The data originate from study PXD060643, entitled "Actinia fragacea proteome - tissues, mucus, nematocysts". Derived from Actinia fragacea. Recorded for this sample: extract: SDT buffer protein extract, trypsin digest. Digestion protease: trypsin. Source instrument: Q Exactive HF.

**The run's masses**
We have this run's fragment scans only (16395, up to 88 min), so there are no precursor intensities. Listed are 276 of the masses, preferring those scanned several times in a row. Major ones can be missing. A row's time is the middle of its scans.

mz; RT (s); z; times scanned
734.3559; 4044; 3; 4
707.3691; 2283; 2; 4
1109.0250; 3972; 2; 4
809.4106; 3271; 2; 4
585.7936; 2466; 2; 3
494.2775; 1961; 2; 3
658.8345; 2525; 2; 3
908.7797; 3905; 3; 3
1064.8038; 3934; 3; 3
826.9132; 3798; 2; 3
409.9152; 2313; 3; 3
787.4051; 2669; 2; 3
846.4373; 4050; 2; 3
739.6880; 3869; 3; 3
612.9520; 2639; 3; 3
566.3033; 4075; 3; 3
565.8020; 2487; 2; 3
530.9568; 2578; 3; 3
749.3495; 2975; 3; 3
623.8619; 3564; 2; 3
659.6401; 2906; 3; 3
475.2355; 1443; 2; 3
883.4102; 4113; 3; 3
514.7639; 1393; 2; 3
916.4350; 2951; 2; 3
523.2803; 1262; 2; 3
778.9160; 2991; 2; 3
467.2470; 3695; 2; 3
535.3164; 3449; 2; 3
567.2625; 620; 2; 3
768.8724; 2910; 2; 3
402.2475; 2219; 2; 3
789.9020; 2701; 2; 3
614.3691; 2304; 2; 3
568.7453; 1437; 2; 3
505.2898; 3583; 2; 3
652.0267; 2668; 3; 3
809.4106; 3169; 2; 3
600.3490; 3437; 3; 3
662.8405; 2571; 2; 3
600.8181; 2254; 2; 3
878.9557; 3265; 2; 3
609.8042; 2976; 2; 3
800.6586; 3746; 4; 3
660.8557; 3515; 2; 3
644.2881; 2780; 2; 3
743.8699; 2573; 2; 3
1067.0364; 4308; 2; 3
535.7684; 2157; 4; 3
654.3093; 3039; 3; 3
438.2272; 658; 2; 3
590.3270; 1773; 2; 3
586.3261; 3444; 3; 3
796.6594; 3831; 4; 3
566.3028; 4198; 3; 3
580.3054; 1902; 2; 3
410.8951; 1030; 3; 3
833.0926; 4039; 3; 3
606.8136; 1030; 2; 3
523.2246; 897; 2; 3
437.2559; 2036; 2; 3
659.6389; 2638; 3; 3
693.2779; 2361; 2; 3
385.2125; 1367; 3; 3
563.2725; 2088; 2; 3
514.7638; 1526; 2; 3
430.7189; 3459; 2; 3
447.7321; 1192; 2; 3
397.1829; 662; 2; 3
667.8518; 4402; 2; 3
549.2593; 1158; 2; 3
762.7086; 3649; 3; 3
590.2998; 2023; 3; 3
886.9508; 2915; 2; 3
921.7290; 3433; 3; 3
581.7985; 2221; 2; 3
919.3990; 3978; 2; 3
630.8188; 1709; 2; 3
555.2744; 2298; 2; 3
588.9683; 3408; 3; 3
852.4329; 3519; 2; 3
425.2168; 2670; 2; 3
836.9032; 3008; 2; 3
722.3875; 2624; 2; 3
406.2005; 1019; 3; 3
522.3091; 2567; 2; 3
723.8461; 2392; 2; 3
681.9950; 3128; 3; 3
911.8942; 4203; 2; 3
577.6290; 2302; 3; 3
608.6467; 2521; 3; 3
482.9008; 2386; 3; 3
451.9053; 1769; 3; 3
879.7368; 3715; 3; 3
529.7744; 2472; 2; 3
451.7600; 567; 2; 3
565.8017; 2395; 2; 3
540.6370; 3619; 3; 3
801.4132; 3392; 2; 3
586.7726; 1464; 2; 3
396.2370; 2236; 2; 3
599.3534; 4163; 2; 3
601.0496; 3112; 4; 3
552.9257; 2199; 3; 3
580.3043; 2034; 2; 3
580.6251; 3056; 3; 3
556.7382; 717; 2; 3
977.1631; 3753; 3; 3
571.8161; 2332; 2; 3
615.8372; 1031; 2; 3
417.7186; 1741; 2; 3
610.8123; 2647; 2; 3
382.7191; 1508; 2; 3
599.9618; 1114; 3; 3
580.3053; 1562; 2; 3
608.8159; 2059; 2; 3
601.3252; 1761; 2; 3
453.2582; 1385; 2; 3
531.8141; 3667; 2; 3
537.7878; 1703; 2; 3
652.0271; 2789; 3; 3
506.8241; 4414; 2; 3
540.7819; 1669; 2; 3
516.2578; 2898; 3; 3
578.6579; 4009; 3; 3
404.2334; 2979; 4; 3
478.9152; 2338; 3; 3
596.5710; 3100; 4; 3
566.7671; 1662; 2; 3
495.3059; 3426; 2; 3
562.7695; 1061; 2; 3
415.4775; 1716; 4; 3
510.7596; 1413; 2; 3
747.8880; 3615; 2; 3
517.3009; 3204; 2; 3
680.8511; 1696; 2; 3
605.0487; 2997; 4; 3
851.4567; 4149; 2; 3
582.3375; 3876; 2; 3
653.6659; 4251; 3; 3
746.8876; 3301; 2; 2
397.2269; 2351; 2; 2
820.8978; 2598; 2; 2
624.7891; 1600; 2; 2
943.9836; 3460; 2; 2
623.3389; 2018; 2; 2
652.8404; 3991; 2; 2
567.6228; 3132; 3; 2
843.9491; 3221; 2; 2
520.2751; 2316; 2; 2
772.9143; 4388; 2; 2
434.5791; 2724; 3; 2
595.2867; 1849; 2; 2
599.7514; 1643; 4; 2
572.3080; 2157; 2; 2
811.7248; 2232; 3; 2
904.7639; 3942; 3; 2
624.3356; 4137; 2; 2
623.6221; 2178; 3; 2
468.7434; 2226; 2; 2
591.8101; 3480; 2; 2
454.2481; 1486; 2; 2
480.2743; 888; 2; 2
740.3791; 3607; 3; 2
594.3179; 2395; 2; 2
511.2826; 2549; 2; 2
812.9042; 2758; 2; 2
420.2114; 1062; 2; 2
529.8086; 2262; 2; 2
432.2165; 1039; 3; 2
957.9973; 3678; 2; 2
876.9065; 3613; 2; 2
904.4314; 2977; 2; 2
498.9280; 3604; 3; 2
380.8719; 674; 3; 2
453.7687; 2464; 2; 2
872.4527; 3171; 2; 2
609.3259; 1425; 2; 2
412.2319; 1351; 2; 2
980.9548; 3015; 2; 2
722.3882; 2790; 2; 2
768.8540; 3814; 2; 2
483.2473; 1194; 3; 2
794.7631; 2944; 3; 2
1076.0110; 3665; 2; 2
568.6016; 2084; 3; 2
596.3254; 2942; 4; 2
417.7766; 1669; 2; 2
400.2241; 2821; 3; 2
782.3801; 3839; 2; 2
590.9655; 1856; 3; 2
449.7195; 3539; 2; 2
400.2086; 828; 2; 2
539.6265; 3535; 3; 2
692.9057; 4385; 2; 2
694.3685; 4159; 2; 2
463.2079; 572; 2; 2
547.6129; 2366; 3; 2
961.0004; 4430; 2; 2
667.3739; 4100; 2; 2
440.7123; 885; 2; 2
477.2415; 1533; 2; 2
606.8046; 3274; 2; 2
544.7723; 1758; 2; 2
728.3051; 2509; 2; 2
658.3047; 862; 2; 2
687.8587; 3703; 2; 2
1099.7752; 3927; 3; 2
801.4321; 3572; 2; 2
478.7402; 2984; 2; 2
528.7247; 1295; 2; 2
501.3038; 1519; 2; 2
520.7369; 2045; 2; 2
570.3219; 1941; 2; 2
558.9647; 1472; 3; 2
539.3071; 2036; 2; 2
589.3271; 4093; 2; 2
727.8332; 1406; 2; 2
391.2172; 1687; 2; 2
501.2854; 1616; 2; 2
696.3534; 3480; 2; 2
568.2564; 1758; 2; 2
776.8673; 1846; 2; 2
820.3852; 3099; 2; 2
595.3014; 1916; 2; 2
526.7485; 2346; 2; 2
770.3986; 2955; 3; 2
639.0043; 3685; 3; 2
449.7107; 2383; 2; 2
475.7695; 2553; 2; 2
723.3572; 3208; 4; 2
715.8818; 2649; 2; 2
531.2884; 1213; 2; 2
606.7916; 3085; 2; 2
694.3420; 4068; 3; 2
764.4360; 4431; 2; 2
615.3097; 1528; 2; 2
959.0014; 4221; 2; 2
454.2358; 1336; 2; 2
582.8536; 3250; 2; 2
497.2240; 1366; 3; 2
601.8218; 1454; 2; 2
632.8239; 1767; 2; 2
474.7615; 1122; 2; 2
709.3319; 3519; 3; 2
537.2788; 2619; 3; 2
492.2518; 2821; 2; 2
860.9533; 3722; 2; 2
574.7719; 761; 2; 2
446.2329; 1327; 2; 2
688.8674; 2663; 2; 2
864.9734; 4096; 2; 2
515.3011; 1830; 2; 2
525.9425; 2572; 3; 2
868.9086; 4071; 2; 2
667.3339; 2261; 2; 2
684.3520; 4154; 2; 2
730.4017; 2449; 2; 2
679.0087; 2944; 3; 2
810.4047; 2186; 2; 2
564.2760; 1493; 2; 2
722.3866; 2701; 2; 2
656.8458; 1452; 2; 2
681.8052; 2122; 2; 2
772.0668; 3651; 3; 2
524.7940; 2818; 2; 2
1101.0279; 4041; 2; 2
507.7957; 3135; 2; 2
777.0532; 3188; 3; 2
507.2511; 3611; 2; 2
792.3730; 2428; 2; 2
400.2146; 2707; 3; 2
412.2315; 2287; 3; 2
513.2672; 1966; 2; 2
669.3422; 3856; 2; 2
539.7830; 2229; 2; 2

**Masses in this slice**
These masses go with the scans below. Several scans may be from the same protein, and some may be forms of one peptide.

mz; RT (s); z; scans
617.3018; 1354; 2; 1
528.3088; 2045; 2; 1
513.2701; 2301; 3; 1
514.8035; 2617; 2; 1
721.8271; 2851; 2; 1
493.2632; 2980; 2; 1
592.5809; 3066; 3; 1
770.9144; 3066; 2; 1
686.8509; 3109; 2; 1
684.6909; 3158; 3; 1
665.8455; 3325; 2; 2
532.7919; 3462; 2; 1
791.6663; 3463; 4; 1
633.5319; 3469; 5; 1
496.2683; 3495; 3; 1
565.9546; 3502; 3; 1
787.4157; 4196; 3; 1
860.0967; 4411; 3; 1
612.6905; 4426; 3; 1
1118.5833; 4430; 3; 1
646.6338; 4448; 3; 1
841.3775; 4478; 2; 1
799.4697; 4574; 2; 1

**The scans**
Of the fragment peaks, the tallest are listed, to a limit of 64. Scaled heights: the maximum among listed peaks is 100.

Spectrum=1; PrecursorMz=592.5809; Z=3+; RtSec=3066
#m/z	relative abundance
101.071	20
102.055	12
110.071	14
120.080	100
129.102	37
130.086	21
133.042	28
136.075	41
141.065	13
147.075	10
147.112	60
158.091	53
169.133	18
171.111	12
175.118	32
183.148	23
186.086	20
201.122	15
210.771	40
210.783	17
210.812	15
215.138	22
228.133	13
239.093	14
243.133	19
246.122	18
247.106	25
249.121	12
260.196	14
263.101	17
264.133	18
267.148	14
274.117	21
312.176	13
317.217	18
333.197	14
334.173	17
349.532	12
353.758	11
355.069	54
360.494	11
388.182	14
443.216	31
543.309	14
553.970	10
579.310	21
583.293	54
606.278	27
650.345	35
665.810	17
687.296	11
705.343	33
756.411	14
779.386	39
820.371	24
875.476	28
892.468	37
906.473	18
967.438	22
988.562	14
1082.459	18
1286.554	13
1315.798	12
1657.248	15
Peptide: NAC[Carbamidomethyl]GSGFDFDVYMHR
P(correct): 0.99
Competing matches: -
Peak labels: [(110.071, "imm. H"), (120.080, "imm. F"), (133.042, "imm. C(cam)"), (136.075, "imm. Y"), (158.091, "a2"), (175.118, "y1"), (186.086, "b2"), (312.176, "y2"), (443.216, "y3"), (606.278, "y4"), (687.296, "y11²⁺"), (705.343, "y5"), (820.371, "y6"), (967.438, "y7"), (1082.459, "y8"), (1286.554, "y10")]

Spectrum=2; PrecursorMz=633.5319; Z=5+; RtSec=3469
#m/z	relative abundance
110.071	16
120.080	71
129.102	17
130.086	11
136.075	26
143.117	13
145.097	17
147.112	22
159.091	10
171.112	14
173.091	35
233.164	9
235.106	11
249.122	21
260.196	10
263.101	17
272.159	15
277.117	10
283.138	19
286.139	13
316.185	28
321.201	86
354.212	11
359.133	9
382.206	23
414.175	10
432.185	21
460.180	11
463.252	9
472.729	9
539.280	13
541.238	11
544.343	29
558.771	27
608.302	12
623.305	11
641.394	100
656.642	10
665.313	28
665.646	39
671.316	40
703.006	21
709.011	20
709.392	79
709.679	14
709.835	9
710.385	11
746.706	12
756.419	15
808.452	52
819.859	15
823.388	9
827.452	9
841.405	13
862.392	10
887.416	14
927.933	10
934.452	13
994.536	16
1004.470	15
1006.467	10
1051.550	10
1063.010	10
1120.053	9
Peptide: TAVIDHINHDVSDLDQHTLIVADPGQVIK
P(correct): 0.99
Competing matches: -
Peak labels: [(110.071, "imm. H"), (129.102, "y1-H2O"), (130.086, "y1-NH3"), (143.117, "int. AV-CO"), (145.097, "a2"), (147.112, "y1"), (171.112, "int. AV"), (173.091, "b2"), (260.196, "y2"), (272.159, "b3"), (283.138, "int. PGQ"), (286.139, "int. VAD"), (321.201, "y6²⁺"), (382.206, "int. PGQV"), (544.343, "y5"), (558.771, "b10²⁺"), (608.302, "b11²⁺"), (641.394, "y6"), (671.316, "b18³⁺"), (709.011, "b19³⁺"), (746.706, "b20³⁺"), (756.419, "y7"), (823.388, "b15²⁺"), (827.452, "y8"), (887.416, "b16²⁺"), (1006.467, "b18²⁺"), (1063.010, "b19²⁺")]

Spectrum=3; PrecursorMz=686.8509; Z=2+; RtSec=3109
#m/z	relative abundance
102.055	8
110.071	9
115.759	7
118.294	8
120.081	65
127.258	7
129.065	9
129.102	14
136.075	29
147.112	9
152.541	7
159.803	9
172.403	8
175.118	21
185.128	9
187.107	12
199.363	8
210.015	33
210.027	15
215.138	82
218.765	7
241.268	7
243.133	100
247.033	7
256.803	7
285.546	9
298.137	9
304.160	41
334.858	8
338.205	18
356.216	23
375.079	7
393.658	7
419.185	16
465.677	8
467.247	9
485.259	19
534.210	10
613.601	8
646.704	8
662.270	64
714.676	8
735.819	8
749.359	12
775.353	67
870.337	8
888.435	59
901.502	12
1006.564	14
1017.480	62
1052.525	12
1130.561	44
Peptide: EIIELIQDDER
P(correct): 0.99
Competing matches: -
Peak labels: [(102.055, "a1"), (175.118, "y1"), (215.138, "a2"), (243.133, "b2"), (304.160, "y2"), (338.205, "b3-H2O"), (356.216, "b3"), (419.185, "y3"), (467.247, "b4-H2O"), (485.259, "b4"), (534.210, "y4"), (662.270, "y5"), (775.353, "y6"), (888.435, "y7"), (1017.480, "y8"), (1130.561, "y9")]

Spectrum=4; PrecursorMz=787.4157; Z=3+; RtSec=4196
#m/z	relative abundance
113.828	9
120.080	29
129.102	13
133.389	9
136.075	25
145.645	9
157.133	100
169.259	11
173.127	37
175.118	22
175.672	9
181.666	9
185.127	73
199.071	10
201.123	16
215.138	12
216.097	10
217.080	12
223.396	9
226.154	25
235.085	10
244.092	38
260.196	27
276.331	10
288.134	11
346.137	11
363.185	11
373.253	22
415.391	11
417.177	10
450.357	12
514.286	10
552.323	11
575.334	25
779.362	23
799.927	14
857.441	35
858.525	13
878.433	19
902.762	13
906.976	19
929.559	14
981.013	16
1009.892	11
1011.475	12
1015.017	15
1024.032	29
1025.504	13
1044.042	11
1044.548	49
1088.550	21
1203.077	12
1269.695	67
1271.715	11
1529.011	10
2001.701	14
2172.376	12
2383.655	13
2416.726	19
Peptide: ALESFVDSELPKPSLGDLSDLK
P(correct): 0.90
Competing matches: -
Peak labels: [(120.080, "imm. F"), (129.102, "y1-H2O"), (157.133, "a2"), (173.127, "int. SL-CO"), (185.127, "b2"), (199.071, "int. ES-H2O"), (201.123, "int. SL"), (217.080, "int. ES"), (226.154, "int. PK"), (260.196, "y2"), (575.334, "y5"), (799.927, "y15²⁺"), (857.441, "y16²⁺"), (906.976, "y17²⁺"), (1015.017, "y19-H2O²⁺"), (1024.032, "y19²⁺"), (1044.548, "y10"), (1088.550, "y20²⁺"), (1269.695, "y12")]

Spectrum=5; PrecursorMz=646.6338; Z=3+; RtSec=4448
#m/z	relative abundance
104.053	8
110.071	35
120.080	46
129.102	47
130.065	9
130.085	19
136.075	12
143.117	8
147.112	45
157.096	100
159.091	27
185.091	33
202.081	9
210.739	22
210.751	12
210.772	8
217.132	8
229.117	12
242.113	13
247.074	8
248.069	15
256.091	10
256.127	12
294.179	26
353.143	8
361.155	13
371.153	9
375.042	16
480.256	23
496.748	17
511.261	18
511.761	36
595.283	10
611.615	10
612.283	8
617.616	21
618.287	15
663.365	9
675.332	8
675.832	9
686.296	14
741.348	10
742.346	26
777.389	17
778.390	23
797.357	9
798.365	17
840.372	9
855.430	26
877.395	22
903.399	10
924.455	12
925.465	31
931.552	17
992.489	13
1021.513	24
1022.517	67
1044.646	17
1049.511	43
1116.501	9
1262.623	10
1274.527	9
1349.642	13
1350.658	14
Peptide: SPGTDMSNVGHLFDWFK
P(correct): 0.99
Competing matches: -
Peak labels: [(104.053, "imm. M"), (110.071, "imm. H"), (120.080, "imm. F"), (129.102, "y1-H2O"), (130.085, "y1-NH3"), (147.112, "y1"), (157.096, "a2"), (159.091, "imm. W"), (185.091, "b2"), (202.081, "int. SN"), (242.113, "b3"), (247.074, "int. DM"), (256.127, "int. PGT"), (294.179, "y2"), (371.153, "int. PGTD"), (480.256, "y3"), (496.748, "y7²⁺"), (595.283, "y4"), (617.616, "y16³⁺"), (675.332, "y11²⁺"), (675.832, "y11²⁺ iso1"), (742.346, "y5"), (798.365, "y13²⁺"), (840.372, "y14-NH3²⁺"), (855.430, "y6"), (877.395, "y15²⁺"), (992.489, "y7"), (1049.511, "y8"), (1262.623, "y10"), (1349.642, "y11")]

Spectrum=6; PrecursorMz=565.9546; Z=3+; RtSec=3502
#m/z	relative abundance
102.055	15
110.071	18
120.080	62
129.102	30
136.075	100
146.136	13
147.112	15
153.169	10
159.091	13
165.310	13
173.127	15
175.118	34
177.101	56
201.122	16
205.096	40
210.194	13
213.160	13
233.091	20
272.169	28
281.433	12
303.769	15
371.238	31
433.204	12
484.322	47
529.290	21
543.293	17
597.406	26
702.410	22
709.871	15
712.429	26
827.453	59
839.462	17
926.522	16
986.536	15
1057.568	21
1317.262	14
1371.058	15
Peptide: YNDFVAFHDVLISR
P(correct): 0.90
Competing matches: -
Peak labels: [(110.071, "imm. H"), (120.080, "imm. F"), (136.075, "imm. Y"), (175.118, "y1"), (433.204, "int. DFVA"), (529.290, "y9²⁺"), (702.410, "y6"), (709.871, "y12²⁺"), (839.462, "y7"), (986.536, "y8"), (1057.568, "y9")]
Likely also present: GFVDDIIVPR (2+), giving b2 205.096, y2 272.169, y3 371.238, y4 484.322, y5 597.406, y6 712.429, y7 827.453, y8 926.522

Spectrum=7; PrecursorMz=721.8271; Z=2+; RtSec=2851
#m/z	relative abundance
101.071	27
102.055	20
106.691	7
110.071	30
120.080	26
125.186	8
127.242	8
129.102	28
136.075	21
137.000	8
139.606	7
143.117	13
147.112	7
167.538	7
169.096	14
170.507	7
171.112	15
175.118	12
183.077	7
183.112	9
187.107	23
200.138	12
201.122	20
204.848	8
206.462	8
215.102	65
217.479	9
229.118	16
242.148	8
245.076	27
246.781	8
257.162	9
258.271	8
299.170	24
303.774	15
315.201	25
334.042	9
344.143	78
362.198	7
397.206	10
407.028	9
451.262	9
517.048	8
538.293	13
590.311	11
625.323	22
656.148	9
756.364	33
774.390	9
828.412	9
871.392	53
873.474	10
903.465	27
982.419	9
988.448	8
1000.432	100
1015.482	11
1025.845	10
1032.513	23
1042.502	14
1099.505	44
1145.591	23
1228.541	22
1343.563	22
Peptide: VDEVEDMSSLYR
P(correct): 0.99
Competing matches: -
Peak labels: [(102.055, "imm. E"), (136.075, "imm. Y"), (175.118, "y1"), (183.112, "int. SL-H2O"), (187.107, "a2"), (201.122, "int. SL"), (215.102, "b2"), (229.118, "int. EV"), (245.076, "int. DE"), (344.143, "b3"), (451.262, "y3"), (538.293, "y4"), (625.323, "y5"), (756.364, "y6"), (871.392, "y7"), (982.419, "y8-H2O"), (1000.432, "y8"), (1099.505, "y9"), (1228.541, "y10"), (1343.563, "y11")]

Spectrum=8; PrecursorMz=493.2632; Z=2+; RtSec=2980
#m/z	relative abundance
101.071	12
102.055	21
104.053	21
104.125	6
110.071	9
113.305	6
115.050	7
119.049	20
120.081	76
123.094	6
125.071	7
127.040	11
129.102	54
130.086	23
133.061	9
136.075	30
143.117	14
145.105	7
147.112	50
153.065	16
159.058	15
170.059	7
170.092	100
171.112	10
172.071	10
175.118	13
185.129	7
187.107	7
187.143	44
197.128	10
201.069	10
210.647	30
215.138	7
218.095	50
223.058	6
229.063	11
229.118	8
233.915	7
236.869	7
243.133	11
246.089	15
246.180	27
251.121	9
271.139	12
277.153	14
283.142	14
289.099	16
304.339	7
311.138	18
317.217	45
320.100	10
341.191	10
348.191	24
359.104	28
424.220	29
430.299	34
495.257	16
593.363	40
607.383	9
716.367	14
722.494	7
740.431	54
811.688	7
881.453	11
Peptide: no peptide assigned

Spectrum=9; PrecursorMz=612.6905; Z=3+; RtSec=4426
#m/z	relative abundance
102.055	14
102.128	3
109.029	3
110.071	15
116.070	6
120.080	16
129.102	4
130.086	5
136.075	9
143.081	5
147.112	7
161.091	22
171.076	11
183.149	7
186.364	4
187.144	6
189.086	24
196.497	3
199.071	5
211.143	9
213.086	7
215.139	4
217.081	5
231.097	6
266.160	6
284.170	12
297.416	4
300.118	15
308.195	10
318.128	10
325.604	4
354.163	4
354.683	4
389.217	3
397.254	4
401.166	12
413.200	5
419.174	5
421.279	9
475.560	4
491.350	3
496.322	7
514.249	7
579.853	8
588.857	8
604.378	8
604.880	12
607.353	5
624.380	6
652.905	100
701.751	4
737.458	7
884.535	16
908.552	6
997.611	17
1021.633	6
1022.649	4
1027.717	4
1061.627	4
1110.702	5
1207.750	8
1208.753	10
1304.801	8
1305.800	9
Peptide: no confident match

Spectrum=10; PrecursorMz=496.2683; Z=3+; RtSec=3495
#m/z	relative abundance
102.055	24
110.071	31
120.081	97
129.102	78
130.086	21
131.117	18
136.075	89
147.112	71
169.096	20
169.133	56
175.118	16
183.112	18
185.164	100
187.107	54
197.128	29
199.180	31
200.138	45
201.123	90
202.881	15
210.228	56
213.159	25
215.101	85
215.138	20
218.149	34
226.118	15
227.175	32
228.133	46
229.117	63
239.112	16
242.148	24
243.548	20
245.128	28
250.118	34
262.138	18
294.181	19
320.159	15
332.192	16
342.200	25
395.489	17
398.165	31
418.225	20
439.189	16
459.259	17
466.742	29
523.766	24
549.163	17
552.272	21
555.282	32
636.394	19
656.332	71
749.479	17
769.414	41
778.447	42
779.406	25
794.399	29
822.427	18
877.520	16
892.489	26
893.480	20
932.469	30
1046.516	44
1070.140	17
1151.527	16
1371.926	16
Peptide: VDLLNYITHAEAK
P(correct): 0.99
Competing matches: -
Peak labels: [(102.055, "imm. E"), (110.071, "imm. H"), (129.102, "y1-H2O"), (130.086, "y1-NH3"), (136.075, "imm. Y"), (147.112, "y1"), (187.107, "a2"), (200.138, "y2-H2O"), (201.123, "y2-NH3"), (215.101, "b2"), (218.149, "y2"), (320.159, "y6-NH3²⁺"), (342.200, "int. DLL"), (418.225, "y4"), (439.189, "int. THAE"), (466.742, "y8²⁺"), (523.766, "y9²⁺"), (555.282, "y5"), (656.332, "y6"), (769.414, "y7"), (932.469, "y8"), (1046.516, "y9")]

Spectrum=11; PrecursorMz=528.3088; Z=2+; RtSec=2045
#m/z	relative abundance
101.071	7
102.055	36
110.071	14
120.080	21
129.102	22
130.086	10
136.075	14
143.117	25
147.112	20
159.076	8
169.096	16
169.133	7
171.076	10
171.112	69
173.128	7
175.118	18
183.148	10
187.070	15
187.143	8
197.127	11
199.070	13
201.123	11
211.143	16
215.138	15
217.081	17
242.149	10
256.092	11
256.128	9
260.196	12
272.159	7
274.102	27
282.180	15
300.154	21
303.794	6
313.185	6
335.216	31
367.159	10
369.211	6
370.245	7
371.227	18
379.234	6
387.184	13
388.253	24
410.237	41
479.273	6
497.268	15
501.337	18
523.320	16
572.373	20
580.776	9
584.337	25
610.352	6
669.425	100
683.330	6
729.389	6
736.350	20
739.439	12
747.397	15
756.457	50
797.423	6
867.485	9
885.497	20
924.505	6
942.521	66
Peptide: LGESPALQIK
P(correct): 0.99
Competing matches: -
Peak labels: [(101.071, "imm. Q"), (102.055, "imm. E"), (129.102, "y1-H2O"), (130.086, "y1-NH3"), (143.117, "a2"), (147.112, "y1"), (159.076, "int. GE-CO"), (169.096, "int. PA"), (171.112, "b2"), (187.070, "int. GE"), (199.070, "int. ES-H2O"), (217.081, "int. ES"), (242.149, "int. LQ"), (256.092, "int. GES-H2O"), (256.128, "int. SPA"), (260.196, "y2"), (272.159, "a3"), (274.102, "int. GES"), (282.180, "int. PAL"), (300.154, "b3"), (313.185, "int. ALQ"), (335.216, "y6²⁺"), (369.211, "int. SPAL"), (370.245, "y3-H2O"), (371.227, "y3-NH3"), (387.184, "b4"), (388.253, "y3"), (410.237, "int. PALQ"), (501.337, "y4"), (523.320, "int. PALQI"), (572.373, "y5"), (669.425, "y6"), (756.457, "y7"), (867.485, "y8-H2O"), (885.497, "y8"), (924.505, "y9-H2O"), (942.521, "y9")]

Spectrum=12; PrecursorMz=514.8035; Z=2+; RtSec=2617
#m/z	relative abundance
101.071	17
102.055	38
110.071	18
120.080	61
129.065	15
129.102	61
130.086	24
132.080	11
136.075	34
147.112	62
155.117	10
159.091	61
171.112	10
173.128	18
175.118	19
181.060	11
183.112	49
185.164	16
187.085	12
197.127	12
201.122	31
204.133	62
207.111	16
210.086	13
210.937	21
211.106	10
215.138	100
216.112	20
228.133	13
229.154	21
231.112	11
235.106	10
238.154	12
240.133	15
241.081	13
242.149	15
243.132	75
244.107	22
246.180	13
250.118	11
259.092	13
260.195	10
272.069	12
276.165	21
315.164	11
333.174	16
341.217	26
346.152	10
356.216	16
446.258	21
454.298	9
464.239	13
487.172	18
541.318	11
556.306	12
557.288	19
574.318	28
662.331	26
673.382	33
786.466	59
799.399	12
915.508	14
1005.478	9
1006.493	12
Peptide: LELVQLEGK
P(correct): 0.99
Competing matches: -
Peak labels: [(101.071, "imm. Q"), (102.055, "imm. E"), (129.102, "y1-H2O"), (130.086, "y1-NH3"), (147.112, "y1"), (204.133, "y2"), (215.138, "a2"), (243.132, "b2"), (315.164, "y3-H2O"), (333.174, "y3"), (341.217, "int. LVQ"), (356.216, "b3"), (446.258, "y4"), (454.298, "int. LVQL"), (556.306, "y5-H2O"), (557.288, "y5-NH3"), (574.318, "y5"), (673.382, "y6"), (786.466, "y7"), (915.508, "y8")]

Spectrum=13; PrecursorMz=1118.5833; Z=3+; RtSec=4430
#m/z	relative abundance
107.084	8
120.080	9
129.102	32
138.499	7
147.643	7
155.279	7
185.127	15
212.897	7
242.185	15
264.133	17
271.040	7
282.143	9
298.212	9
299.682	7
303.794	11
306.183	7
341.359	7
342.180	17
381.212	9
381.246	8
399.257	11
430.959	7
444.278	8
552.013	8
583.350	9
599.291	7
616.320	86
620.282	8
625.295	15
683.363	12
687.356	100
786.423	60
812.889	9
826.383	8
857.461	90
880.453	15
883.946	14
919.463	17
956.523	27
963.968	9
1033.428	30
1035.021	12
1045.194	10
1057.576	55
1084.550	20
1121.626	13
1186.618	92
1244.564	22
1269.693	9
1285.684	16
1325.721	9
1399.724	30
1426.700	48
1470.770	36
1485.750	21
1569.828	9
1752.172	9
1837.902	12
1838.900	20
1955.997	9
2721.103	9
Peptide: LKPPFPADVGVFGC[Carbamidomethyl]PTTVANVETVAVAPAIC[Carbamidomethyl]R
P(correct): 0.99
Competing matches: -
Peak labels: [(120.080, "imm. F"), (185.127, "int. AI"), (242.185, "b2"), (342.180, "int. PPF"), (583.350, "b5"), (599.291, "y5-NH3"), (616.320, "y5"), (625.295, "int. PPFPAD"), (687.356, "y6"), (786.423, "y7"), (857.461, "y8"), (883.946, "b17-H2O²⁺"), (956.523, "y9"), (1035.021, "b20²⁺"), (1057.576, "y10"), (1084.550, "b21²⁺"), (1121.626, "b11"), (1186.618, "y11"), (1285.684, "y12"), (1325.721, "b13"), (1399.724, "y13"), (1470.770, "y14"), (1485.750, "b14"), (1569.828, "y15")]

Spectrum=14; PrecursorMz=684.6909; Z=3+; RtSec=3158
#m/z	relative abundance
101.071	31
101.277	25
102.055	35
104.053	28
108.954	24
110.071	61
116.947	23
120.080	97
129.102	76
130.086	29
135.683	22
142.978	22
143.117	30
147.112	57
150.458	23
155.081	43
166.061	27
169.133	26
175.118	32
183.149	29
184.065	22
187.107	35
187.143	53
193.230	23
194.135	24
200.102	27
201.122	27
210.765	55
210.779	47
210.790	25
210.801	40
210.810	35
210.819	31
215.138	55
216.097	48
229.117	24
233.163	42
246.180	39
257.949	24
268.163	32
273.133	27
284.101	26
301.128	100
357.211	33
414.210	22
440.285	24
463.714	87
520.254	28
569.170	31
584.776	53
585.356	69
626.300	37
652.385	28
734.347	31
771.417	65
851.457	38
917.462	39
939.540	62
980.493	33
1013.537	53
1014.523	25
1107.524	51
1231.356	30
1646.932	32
Peptide: YHLNFHNIEIGEPIEVK
P(correct): 0.99
Competing matches: -
Peak labels: [(102.055, "imm. E"), (110.071, "imm. H"), (120.080, "imm. F"), (129.102, "y1-H2O"), (130.086, "y1-NH3"), (147.112, "y1"), (246.180, "y2"), (273.133, "a2"), (301.128, "b2"), (357.211, "y3-H2O"), (414.210, "b3"), (463.714, "b7²⁺"), (520.254, "b8²⁺"), (584.776, "b9²⁺"), (585.356, "y5"), (734.347, "b12²⁺"), (771.417, "y7"), (1013.537, "y9")]

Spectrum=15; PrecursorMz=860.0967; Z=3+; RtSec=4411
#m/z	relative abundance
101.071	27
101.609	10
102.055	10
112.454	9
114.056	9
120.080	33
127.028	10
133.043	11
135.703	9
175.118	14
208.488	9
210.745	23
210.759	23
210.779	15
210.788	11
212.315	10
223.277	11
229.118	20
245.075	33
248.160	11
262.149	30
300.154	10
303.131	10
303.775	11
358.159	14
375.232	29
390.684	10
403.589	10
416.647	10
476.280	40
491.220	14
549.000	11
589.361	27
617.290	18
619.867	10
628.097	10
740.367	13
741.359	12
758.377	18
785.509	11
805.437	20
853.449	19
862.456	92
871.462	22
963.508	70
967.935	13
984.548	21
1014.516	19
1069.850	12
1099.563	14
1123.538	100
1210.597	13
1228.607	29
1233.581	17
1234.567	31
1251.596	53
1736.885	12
Peptide: FGQGTGPILLDEVQC[Carbamidomethyl]TGSELTLSR
P(correct): 0.99
Competing matches: -
Peak labels: [(101.071, "imm. Q"), (102.055, "imm. E"), (120.080, "imm. F"), (133.043, "imm. C(cam)"), (175.118, "y1"), (229.118, "int. LD"), (245.075, "int. DE"), (262.149, "y2"), (358.159, "int. LDE"), (375.232, "y3"), (476.280, "y4"), (491.220, "b5"), (589.361, "y5"), (617.290, "y11-H2O²⁺"), (740.367, "y13²⁺"), (741.359, "b8-NH3"), (758.377, "b8"), (805.437, "y7"), (853.449, "b9-H2O"), (862.456, "y8"), (871.462, "b9"), (963.508, "y9"), (984.548, "b10"), (1099.563, "b11"), (1123.538, "y10"), (1210.597, "b12-H2O"), (1228.607, "b12"), (1233.581, "y11-H2O"), (1234.567, "y11-NH3"), (1251.596, "y11")]

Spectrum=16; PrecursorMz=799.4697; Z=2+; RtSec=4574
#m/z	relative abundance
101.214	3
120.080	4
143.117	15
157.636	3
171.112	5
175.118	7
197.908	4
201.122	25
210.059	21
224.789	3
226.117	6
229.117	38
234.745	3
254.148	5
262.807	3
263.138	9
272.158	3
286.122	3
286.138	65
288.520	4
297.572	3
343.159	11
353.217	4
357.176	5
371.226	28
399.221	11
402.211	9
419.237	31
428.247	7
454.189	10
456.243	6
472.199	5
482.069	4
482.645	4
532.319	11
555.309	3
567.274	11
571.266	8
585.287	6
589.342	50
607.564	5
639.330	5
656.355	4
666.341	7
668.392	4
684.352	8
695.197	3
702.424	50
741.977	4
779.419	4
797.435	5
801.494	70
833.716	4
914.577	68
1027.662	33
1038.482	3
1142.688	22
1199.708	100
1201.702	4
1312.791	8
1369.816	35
Peptide: VEGIGDLIVLGLPFR
P(correct): 0.99
Competing matches: -
Peak labels: [(120.080, "imm. F"), (143.117, "int. GI-CO"), (171.112, "int. GI"), (175.118, "y1"), (201.122, "a2"), (229.117, "b2"), (286.138, "b3"), (343.159, "int. GIGD"), (357.176, "int. EGIG"), (371.226, "a4"), (399.221, "b4"), (402.211, "y3-NH3"), (419.237, "y3"), (428.247, "a5"), (456.243, "b5"), (532.319, "y4"), (571.266, "b6"), (589.342, "y5"), (656.355, "a7"), (666.341, "b7-H2O"), (684.352, "b7"), (702.424, "y6"), (779.419, "b8-H2O"), (797.435, "b8"), (801.494, "y7"), (914.577, "y8"), (1027.662, "y9"), (1142.688, "y10"), (1199.708, "y11"), (1312.791, "y12"), (1369.816, "y13")]

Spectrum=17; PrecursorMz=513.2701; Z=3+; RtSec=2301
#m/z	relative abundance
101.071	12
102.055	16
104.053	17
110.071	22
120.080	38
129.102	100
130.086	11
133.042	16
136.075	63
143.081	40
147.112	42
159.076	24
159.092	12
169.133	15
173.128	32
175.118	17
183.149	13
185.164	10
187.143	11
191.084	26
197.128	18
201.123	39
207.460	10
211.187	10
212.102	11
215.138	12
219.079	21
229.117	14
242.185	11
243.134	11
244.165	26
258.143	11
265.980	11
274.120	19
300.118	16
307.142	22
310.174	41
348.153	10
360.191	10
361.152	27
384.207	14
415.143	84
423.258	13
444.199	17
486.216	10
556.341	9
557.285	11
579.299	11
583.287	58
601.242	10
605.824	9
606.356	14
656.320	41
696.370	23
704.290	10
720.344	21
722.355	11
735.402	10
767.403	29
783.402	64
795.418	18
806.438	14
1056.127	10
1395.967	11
Peptide: LKPSDDVSIC[Carbamidomethyl]IYK
P(correct): 0.99
Competing matches: -
Peak labels: [(129.102, "y1-H2O"), (130.086, "y1-NH3"), (133.042, "imm. C(cam)"), (136.075, "imm. Y"), (147.112, "y1"), (242.185, "b2"), (300.118, "int. PSD"), (310.174, "y2"), (361.152, "int. SIC[Carbamidomethyl]"), (415.143, "int. PSDD"), (423.258, "y3"), (583.287, "y4"), (601.242, "int. PSDDVS"), (656.320, "b6"), (696.370, "y5"), (783.402, "y6")]

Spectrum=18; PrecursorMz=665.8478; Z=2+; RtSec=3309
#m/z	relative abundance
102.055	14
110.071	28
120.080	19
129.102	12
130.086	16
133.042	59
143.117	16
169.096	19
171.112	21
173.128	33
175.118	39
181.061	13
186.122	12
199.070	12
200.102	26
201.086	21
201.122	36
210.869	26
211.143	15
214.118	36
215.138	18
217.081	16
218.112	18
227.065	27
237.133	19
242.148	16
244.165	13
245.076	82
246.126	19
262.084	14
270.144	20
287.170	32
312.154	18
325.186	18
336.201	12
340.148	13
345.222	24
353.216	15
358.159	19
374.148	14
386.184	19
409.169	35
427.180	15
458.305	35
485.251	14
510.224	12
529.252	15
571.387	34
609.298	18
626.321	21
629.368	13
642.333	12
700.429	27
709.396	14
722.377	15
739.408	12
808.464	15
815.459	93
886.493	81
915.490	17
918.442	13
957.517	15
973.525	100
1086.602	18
Peptide: EDLSADEILAVR
P(correct): 0.99
Competing matches: -
Peak labels: [(102.055, "a1"), (143.117, "int. AV-CO"), (171.112, "int. AV"), (173.128, "int. LS-CO"), (175.118, "y1"), (201.122, "int. LS"), (217.081, "a2"), (227.065, "b2-H2O"), (245.076, "b2"), (340.148, "b3-H2O"), (345.222, "y3"), (358.159, "b3"), (427.180, "b4-H2O"), (458.305, "y4"), (571.387, "y5"), (700.429, "y6"), (815.459, "y7"), (886.493, "y8"), (973.525, "y9"), (1086.602, "y10")]

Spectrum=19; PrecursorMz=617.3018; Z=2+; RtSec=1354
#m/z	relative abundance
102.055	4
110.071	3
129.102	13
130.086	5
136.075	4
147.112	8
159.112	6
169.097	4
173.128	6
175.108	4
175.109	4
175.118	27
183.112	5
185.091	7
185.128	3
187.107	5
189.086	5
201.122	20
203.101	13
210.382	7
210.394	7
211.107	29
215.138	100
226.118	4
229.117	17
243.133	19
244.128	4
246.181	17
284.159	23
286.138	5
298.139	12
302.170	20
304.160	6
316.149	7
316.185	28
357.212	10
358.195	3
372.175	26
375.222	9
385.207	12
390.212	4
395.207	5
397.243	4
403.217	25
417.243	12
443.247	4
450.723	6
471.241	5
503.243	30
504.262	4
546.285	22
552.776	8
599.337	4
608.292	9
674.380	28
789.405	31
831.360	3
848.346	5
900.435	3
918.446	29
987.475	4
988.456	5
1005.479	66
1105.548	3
Peptide: [Acetyl]-SVSEDKELER
P(correct): 0.99
Competing matches: -
Peak labels: [(102.055, "a1"), (159.112, "int. VS-CO"), (169.097, "int. VS-H2O"), (175.118, "y1"), (187.107, "int. VS"), (201.122, "a2"), (211.107, "b2-H2O"), (215.138, "int. EL-CO"), (229.117, "b2"), (243.133, "int. EL"), (244.128, "int. DK"), (298.139, "b3-H2O"), (304.160, "y2"), (316.149, "b3"), (372.175, "int. ELE"), (395.207, "y6²⁺"), (417.243, "y3"), (450.723, "y7-H2O²⁺"), (503.243, "y8²⁺"), (546.285, "y4"), (552.776, "y9²⁺"), (608.292, "precursor-H2O²⁺"), (674.380, "y5"), (789.405, "y6"), (900.435, "y7-H2O"), (918.446, "y7"), (987.475, "y8-H2O"), (988.456, "y8-NH3"), (1005.479, "y8")]

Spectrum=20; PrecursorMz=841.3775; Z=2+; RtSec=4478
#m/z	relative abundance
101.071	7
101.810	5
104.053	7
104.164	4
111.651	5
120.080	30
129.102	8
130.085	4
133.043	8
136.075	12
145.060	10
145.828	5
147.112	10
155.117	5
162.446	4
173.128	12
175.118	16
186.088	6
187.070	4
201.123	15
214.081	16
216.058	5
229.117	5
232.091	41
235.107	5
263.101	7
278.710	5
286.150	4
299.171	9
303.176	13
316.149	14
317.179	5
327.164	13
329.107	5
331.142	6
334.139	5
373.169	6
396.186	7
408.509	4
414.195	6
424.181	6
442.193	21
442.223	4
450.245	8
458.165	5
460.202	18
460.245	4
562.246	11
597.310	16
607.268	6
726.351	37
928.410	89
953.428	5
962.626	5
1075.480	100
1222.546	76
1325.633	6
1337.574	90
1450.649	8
Peptide: SGSLDFFSDEFFQR
P(correct): 0.99
Competing matches: -
Peak labels: [(101.071, "imm. Q"), (120.080, "imm. F"), (145.060, "b2"), (173.128, "int. SL-CO"), (175.118, "y1"), (201.123, "int. SL"), (214.081, "b3-H2O"), (229.117, "int. LD"), (232.091, "b3"), (235.107, "int. FS"), (263.101, "int. DF"), (286.150, "y2-NH3"), (303.176, "y2"), (316.149, "int. SLD"), (327.164, "b4-H2O"), (373.169, "int. GSLD"), (424.181, "int. EFF"), (442.193, "b5-H2O"), (450.245, "y3"), (460.202, "b5"), (597.310, "y4"), (607.268, "b6"), (726.351, "y5"), (928.410, "y7"), (1075.480, "y8"), (1222.546, "y9"), (1337.574, "y10"), (1450.649, "y11")]

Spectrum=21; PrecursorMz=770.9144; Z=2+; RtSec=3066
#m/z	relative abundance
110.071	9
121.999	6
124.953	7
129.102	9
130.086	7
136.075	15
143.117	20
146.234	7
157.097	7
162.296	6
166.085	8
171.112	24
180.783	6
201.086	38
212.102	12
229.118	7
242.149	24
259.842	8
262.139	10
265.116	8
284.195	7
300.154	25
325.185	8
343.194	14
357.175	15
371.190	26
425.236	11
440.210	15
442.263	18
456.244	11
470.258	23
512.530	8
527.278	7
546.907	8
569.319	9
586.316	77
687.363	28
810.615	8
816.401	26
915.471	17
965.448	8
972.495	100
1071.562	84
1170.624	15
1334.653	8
Peptide: GIAEVVGVETPNIDK
P(correct): 0.99
Competing matches: -
Peak labels: [(129.102, "y1-H2O"), (130.086, "y1-NH3"), (143.117, "a2"), (157.097, "int. VG"), (171.112, "b2"), (201.086, "int. AE"), (212.102, "int. PN"), (229.118, "int. EV"), (242.149, "b3"), (262.139, "y2"), (300.154, "int. AEV"), (325.185, "int. PNI"), (343.194, "a4"), (371.190, "b4"), (440.210, "int. PNID"), (442.263, "a5"), (470.258, "b5"), (527.278, "y10-H2O²⁺"), (586.316, "y5"), (687.363, "y6"), (816.401, "y7"), (915.471, "y8"), (972.495, "y9"), (1071.562, "y10"), (1170.624, "y11")]

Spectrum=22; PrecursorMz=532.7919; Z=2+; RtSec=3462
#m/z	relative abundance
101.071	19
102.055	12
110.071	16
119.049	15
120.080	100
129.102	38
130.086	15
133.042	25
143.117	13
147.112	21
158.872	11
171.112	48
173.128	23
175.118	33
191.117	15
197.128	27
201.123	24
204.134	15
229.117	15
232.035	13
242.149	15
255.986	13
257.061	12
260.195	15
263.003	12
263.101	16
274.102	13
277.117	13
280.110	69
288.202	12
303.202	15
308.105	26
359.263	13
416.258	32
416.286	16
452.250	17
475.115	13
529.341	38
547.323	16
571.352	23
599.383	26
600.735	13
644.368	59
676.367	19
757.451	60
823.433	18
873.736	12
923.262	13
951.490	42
Peptide: LGAFEMLVGK
P(correct): 0.99
Competing matches: -
Peak labels: [(102.055, "imm. E"), (120.080, "imm. F"), (129.102, "y1-H2O"), (130.086, "y1-NH3"), (143.117, "a2"), (147.112, "y1"), (171.112, "b2"), (204.134, "y2"), (242.149, "b3"), (303.202, "y3"), (416.286, "y4"), (547.323, "y5"), (676.367, "y6"), (823.433, "y7"), (951.490, "y9")]

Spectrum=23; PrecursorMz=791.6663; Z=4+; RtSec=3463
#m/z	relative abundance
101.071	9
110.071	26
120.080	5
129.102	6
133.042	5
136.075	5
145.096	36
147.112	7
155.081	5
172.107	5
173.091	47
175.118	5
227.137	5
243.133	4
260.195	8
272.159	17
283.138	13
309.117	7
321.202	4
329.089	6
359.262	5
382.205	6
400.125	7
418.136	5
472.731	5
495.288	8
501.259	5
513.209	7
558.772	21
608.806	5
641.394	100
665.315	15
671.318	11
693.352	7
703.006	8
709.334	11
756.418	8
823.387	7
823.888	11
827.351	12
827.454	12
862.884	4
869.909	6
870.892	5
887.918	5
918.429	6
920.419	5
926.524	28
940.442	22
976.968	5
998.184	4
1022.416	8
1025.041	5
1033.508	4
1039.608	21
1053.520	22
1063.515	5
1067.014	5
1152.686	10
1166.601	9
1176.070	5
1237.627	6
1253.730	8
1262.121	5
The same neutral mass as scan 2, in a different charge state and at about the same time. The peaks in common include that scan's b15²⁺, b18³⁺, y1, y2, y6, y6²⁺, y7 and y8.
Peptide: TAVIDHINHDVSDLDQHTLIVADPGQVIK
P(correct): 0.99
Competing matches: -
Peak labels: [(101.071, "imm. Q"), (110.071, "imm. H"), (129.102, "y1-H2O"), (145.096, "a2"), (147.112, "y1"), (155.081, "b2-H2O"), (173.091, "b2"), (260.195, "y2"), (272.159, "b3"), (283.138, "int. PGQ"), (321.202, "y6²⁺"), (359.262, "y3"), (382.205, "int. PGQV"), (495.288, "int. PGQVI"), (501.259, "b9²⁺"), (558.772, "b10²⁺"), (641.394, "y6"), (671.318, "b18³⁺"), (709.334, "b13²⁺"), (756.418, "y7"), (823.387, "b15²⁺"), (823.888, "b15²⁺ iso1"), (827.454, "y8"), (926.524, "y9"), (1039.608, "y10"), (1152.686, "y11"), (1253.730, "y12"), (1262.121, "b23²⁺")]

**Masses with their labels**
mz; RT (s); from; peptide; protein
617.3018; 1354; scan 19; [Acetyl]-SVSEDKELER; Calcyphosin-like protein (A0A6P8ICR7)
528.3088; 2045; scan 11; LGESPALQIK; Tauropine dehydrogenase-like isoform X2 (A0A6P8ID20)
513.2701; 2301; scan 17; LKPSDDVSIC[Carbamidomethyl]IYK; Cystathionine beta-synthase (A0A6P8IUH2)
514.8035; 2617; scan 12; LELVQLEGK; Glyoxalase domain-containing protein 4-like (A0A6P8HPE6)
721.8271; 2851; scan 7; VDEVEDMSSLYR; Tauropine dehydrogenase-like isoform X2 (A0A6P8ID20)
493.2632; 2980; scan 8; unassigned; -
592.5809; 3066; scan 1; NAC[Carbamidomethyl]GSGFDFDVYMHR; NADH dehydrogenase [ubiquinone] flavoprotein 1, mitochondrial (A0A6P8ITQ9)
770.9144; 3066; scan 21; GIAEVVGVETPNIDK; Tauropine dehydrogenase-like isoform X2 (A0A6P8ID20)
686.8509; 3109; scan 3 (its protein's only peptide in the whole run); EIIELIQDDER; Clathrin interactor 1-like isoform X1 (A0A6P8HFZ9) (rests on one peptide)
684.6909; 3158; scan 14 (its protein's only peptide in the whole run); YHLNFHNIEIGEPIEVK; Proteasome subunit beta (A0A6P8I584) (rests on one peptide)
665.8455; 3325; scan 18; EDLSADEILAVR; Amine oxidase (A0A6P8J5B0)
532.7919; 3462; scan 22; LGAFEMLVGK; Eukaryotic translation initiation factor 5 (A0A6P8HRS7)
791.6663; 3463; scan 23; TAVIDHINHDVSDLDQHTLIVADPGQVIK; Dolichyl-diphosphooligosaccharide--protein glycosyltransferase 48 kDa subunit (A0A6P8HLG9)
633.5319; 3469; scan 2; TAVIDHINHDVSDLDQHTLIVADPGQVIK; Dolichyl-diphosphooligosaccharide--protein glycosyltransferase 48 kDa subunit (A0A6P8HLG9)
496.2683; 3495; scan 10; VDLLNYITHAEAK; Cystathionine beta-synthase (A0A6P8IUH2)
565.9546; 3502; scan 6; YNDFVAFHDVLISR; Sorting nexin-8-like (A0A6P8IL34)
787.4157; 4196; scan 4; ALESFVDSELPKPSLGDLSDLK; Sorting nexin-8-like (A0A6P8IL34)
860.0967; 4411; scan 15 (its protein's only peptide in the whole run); FGQGTGPILLDEVQC[Carbamidomethyl]TGSELTLSR; Prolow-density lipoprotein receptor-related protein 1-like (A0A6P8HK20) (rests on one peptide)
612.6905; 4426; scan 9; unassigned; -
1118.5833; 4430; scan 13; LKPPFPADVGVFGC[Carbamidomethyl]PTTVANVETVAVAPAIC[Carbamidomethyl]R; NADH dehydrogenase [ubiquinone] flavoprotein 1, mitochondrial (A0A6P8ITQ9)
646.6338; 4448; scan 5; SPGTDMSNVGHLFDWFK; Tauropine dehydrogenase-like isoform X2 (A0A6P8ID20)
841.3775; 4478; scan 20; SGSLDFFSDEFFQR; Dolichyl-diphosphooligosaccharide--protein glycosyltransferase 48 kDa subunit (A0A6P8HLG9)
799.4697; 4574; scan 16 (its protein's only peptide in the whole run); VEGIGDLIVLGLPFR; TAR DNA-binding protein 43-like (A0A6P8IP16) (rests on one peptide)

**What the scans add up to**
- Scans 1 and 13: 2 peptides of NADH dehydrogenase [ubiquinone] flavoprotein 1, mitochondrial (LOC116304682, A0A6P8ITQ9, Actinia tenebrosa). These scans cover residues 196-210 and 236-267 of its 476 residues.
- Scans 2, 20 and 23: 2 peptides of Dolichyl-diphosphooligosaccharide--protein glycosyltransferase 48 kDa subunit (LOC116293889, A0A6P8HLG9, Actinia tenebrosa). These scans cover residues 137-165 and 241-254 of its 442 residues.
- Scans 4 and 6: 2 peptides of Sorting nexin-8-like (LOC116302372, A0A6P8IL34, Actinia tenebrosa). These scans cover residues 88-109 and 170-183 of its 517 residues.
- Scans 5, 7, 11 and 21: 4 peptides of Tauropine dehydrogenase-like isoform X2 (LOC116298751, A0A6P8ID20, Actinia tenebrosa). These scans cover residues 193-202, 269-285, 289-300 and 345-359 of its 403 residues.
- Scans 10 and 17: 2 peptides of Cystathionine beta-synthase (LOC116305218, A0A6P8IUH2, Actinia tenebrosa). These scans cover residues 453-465 and 517-529 of its 532 residues.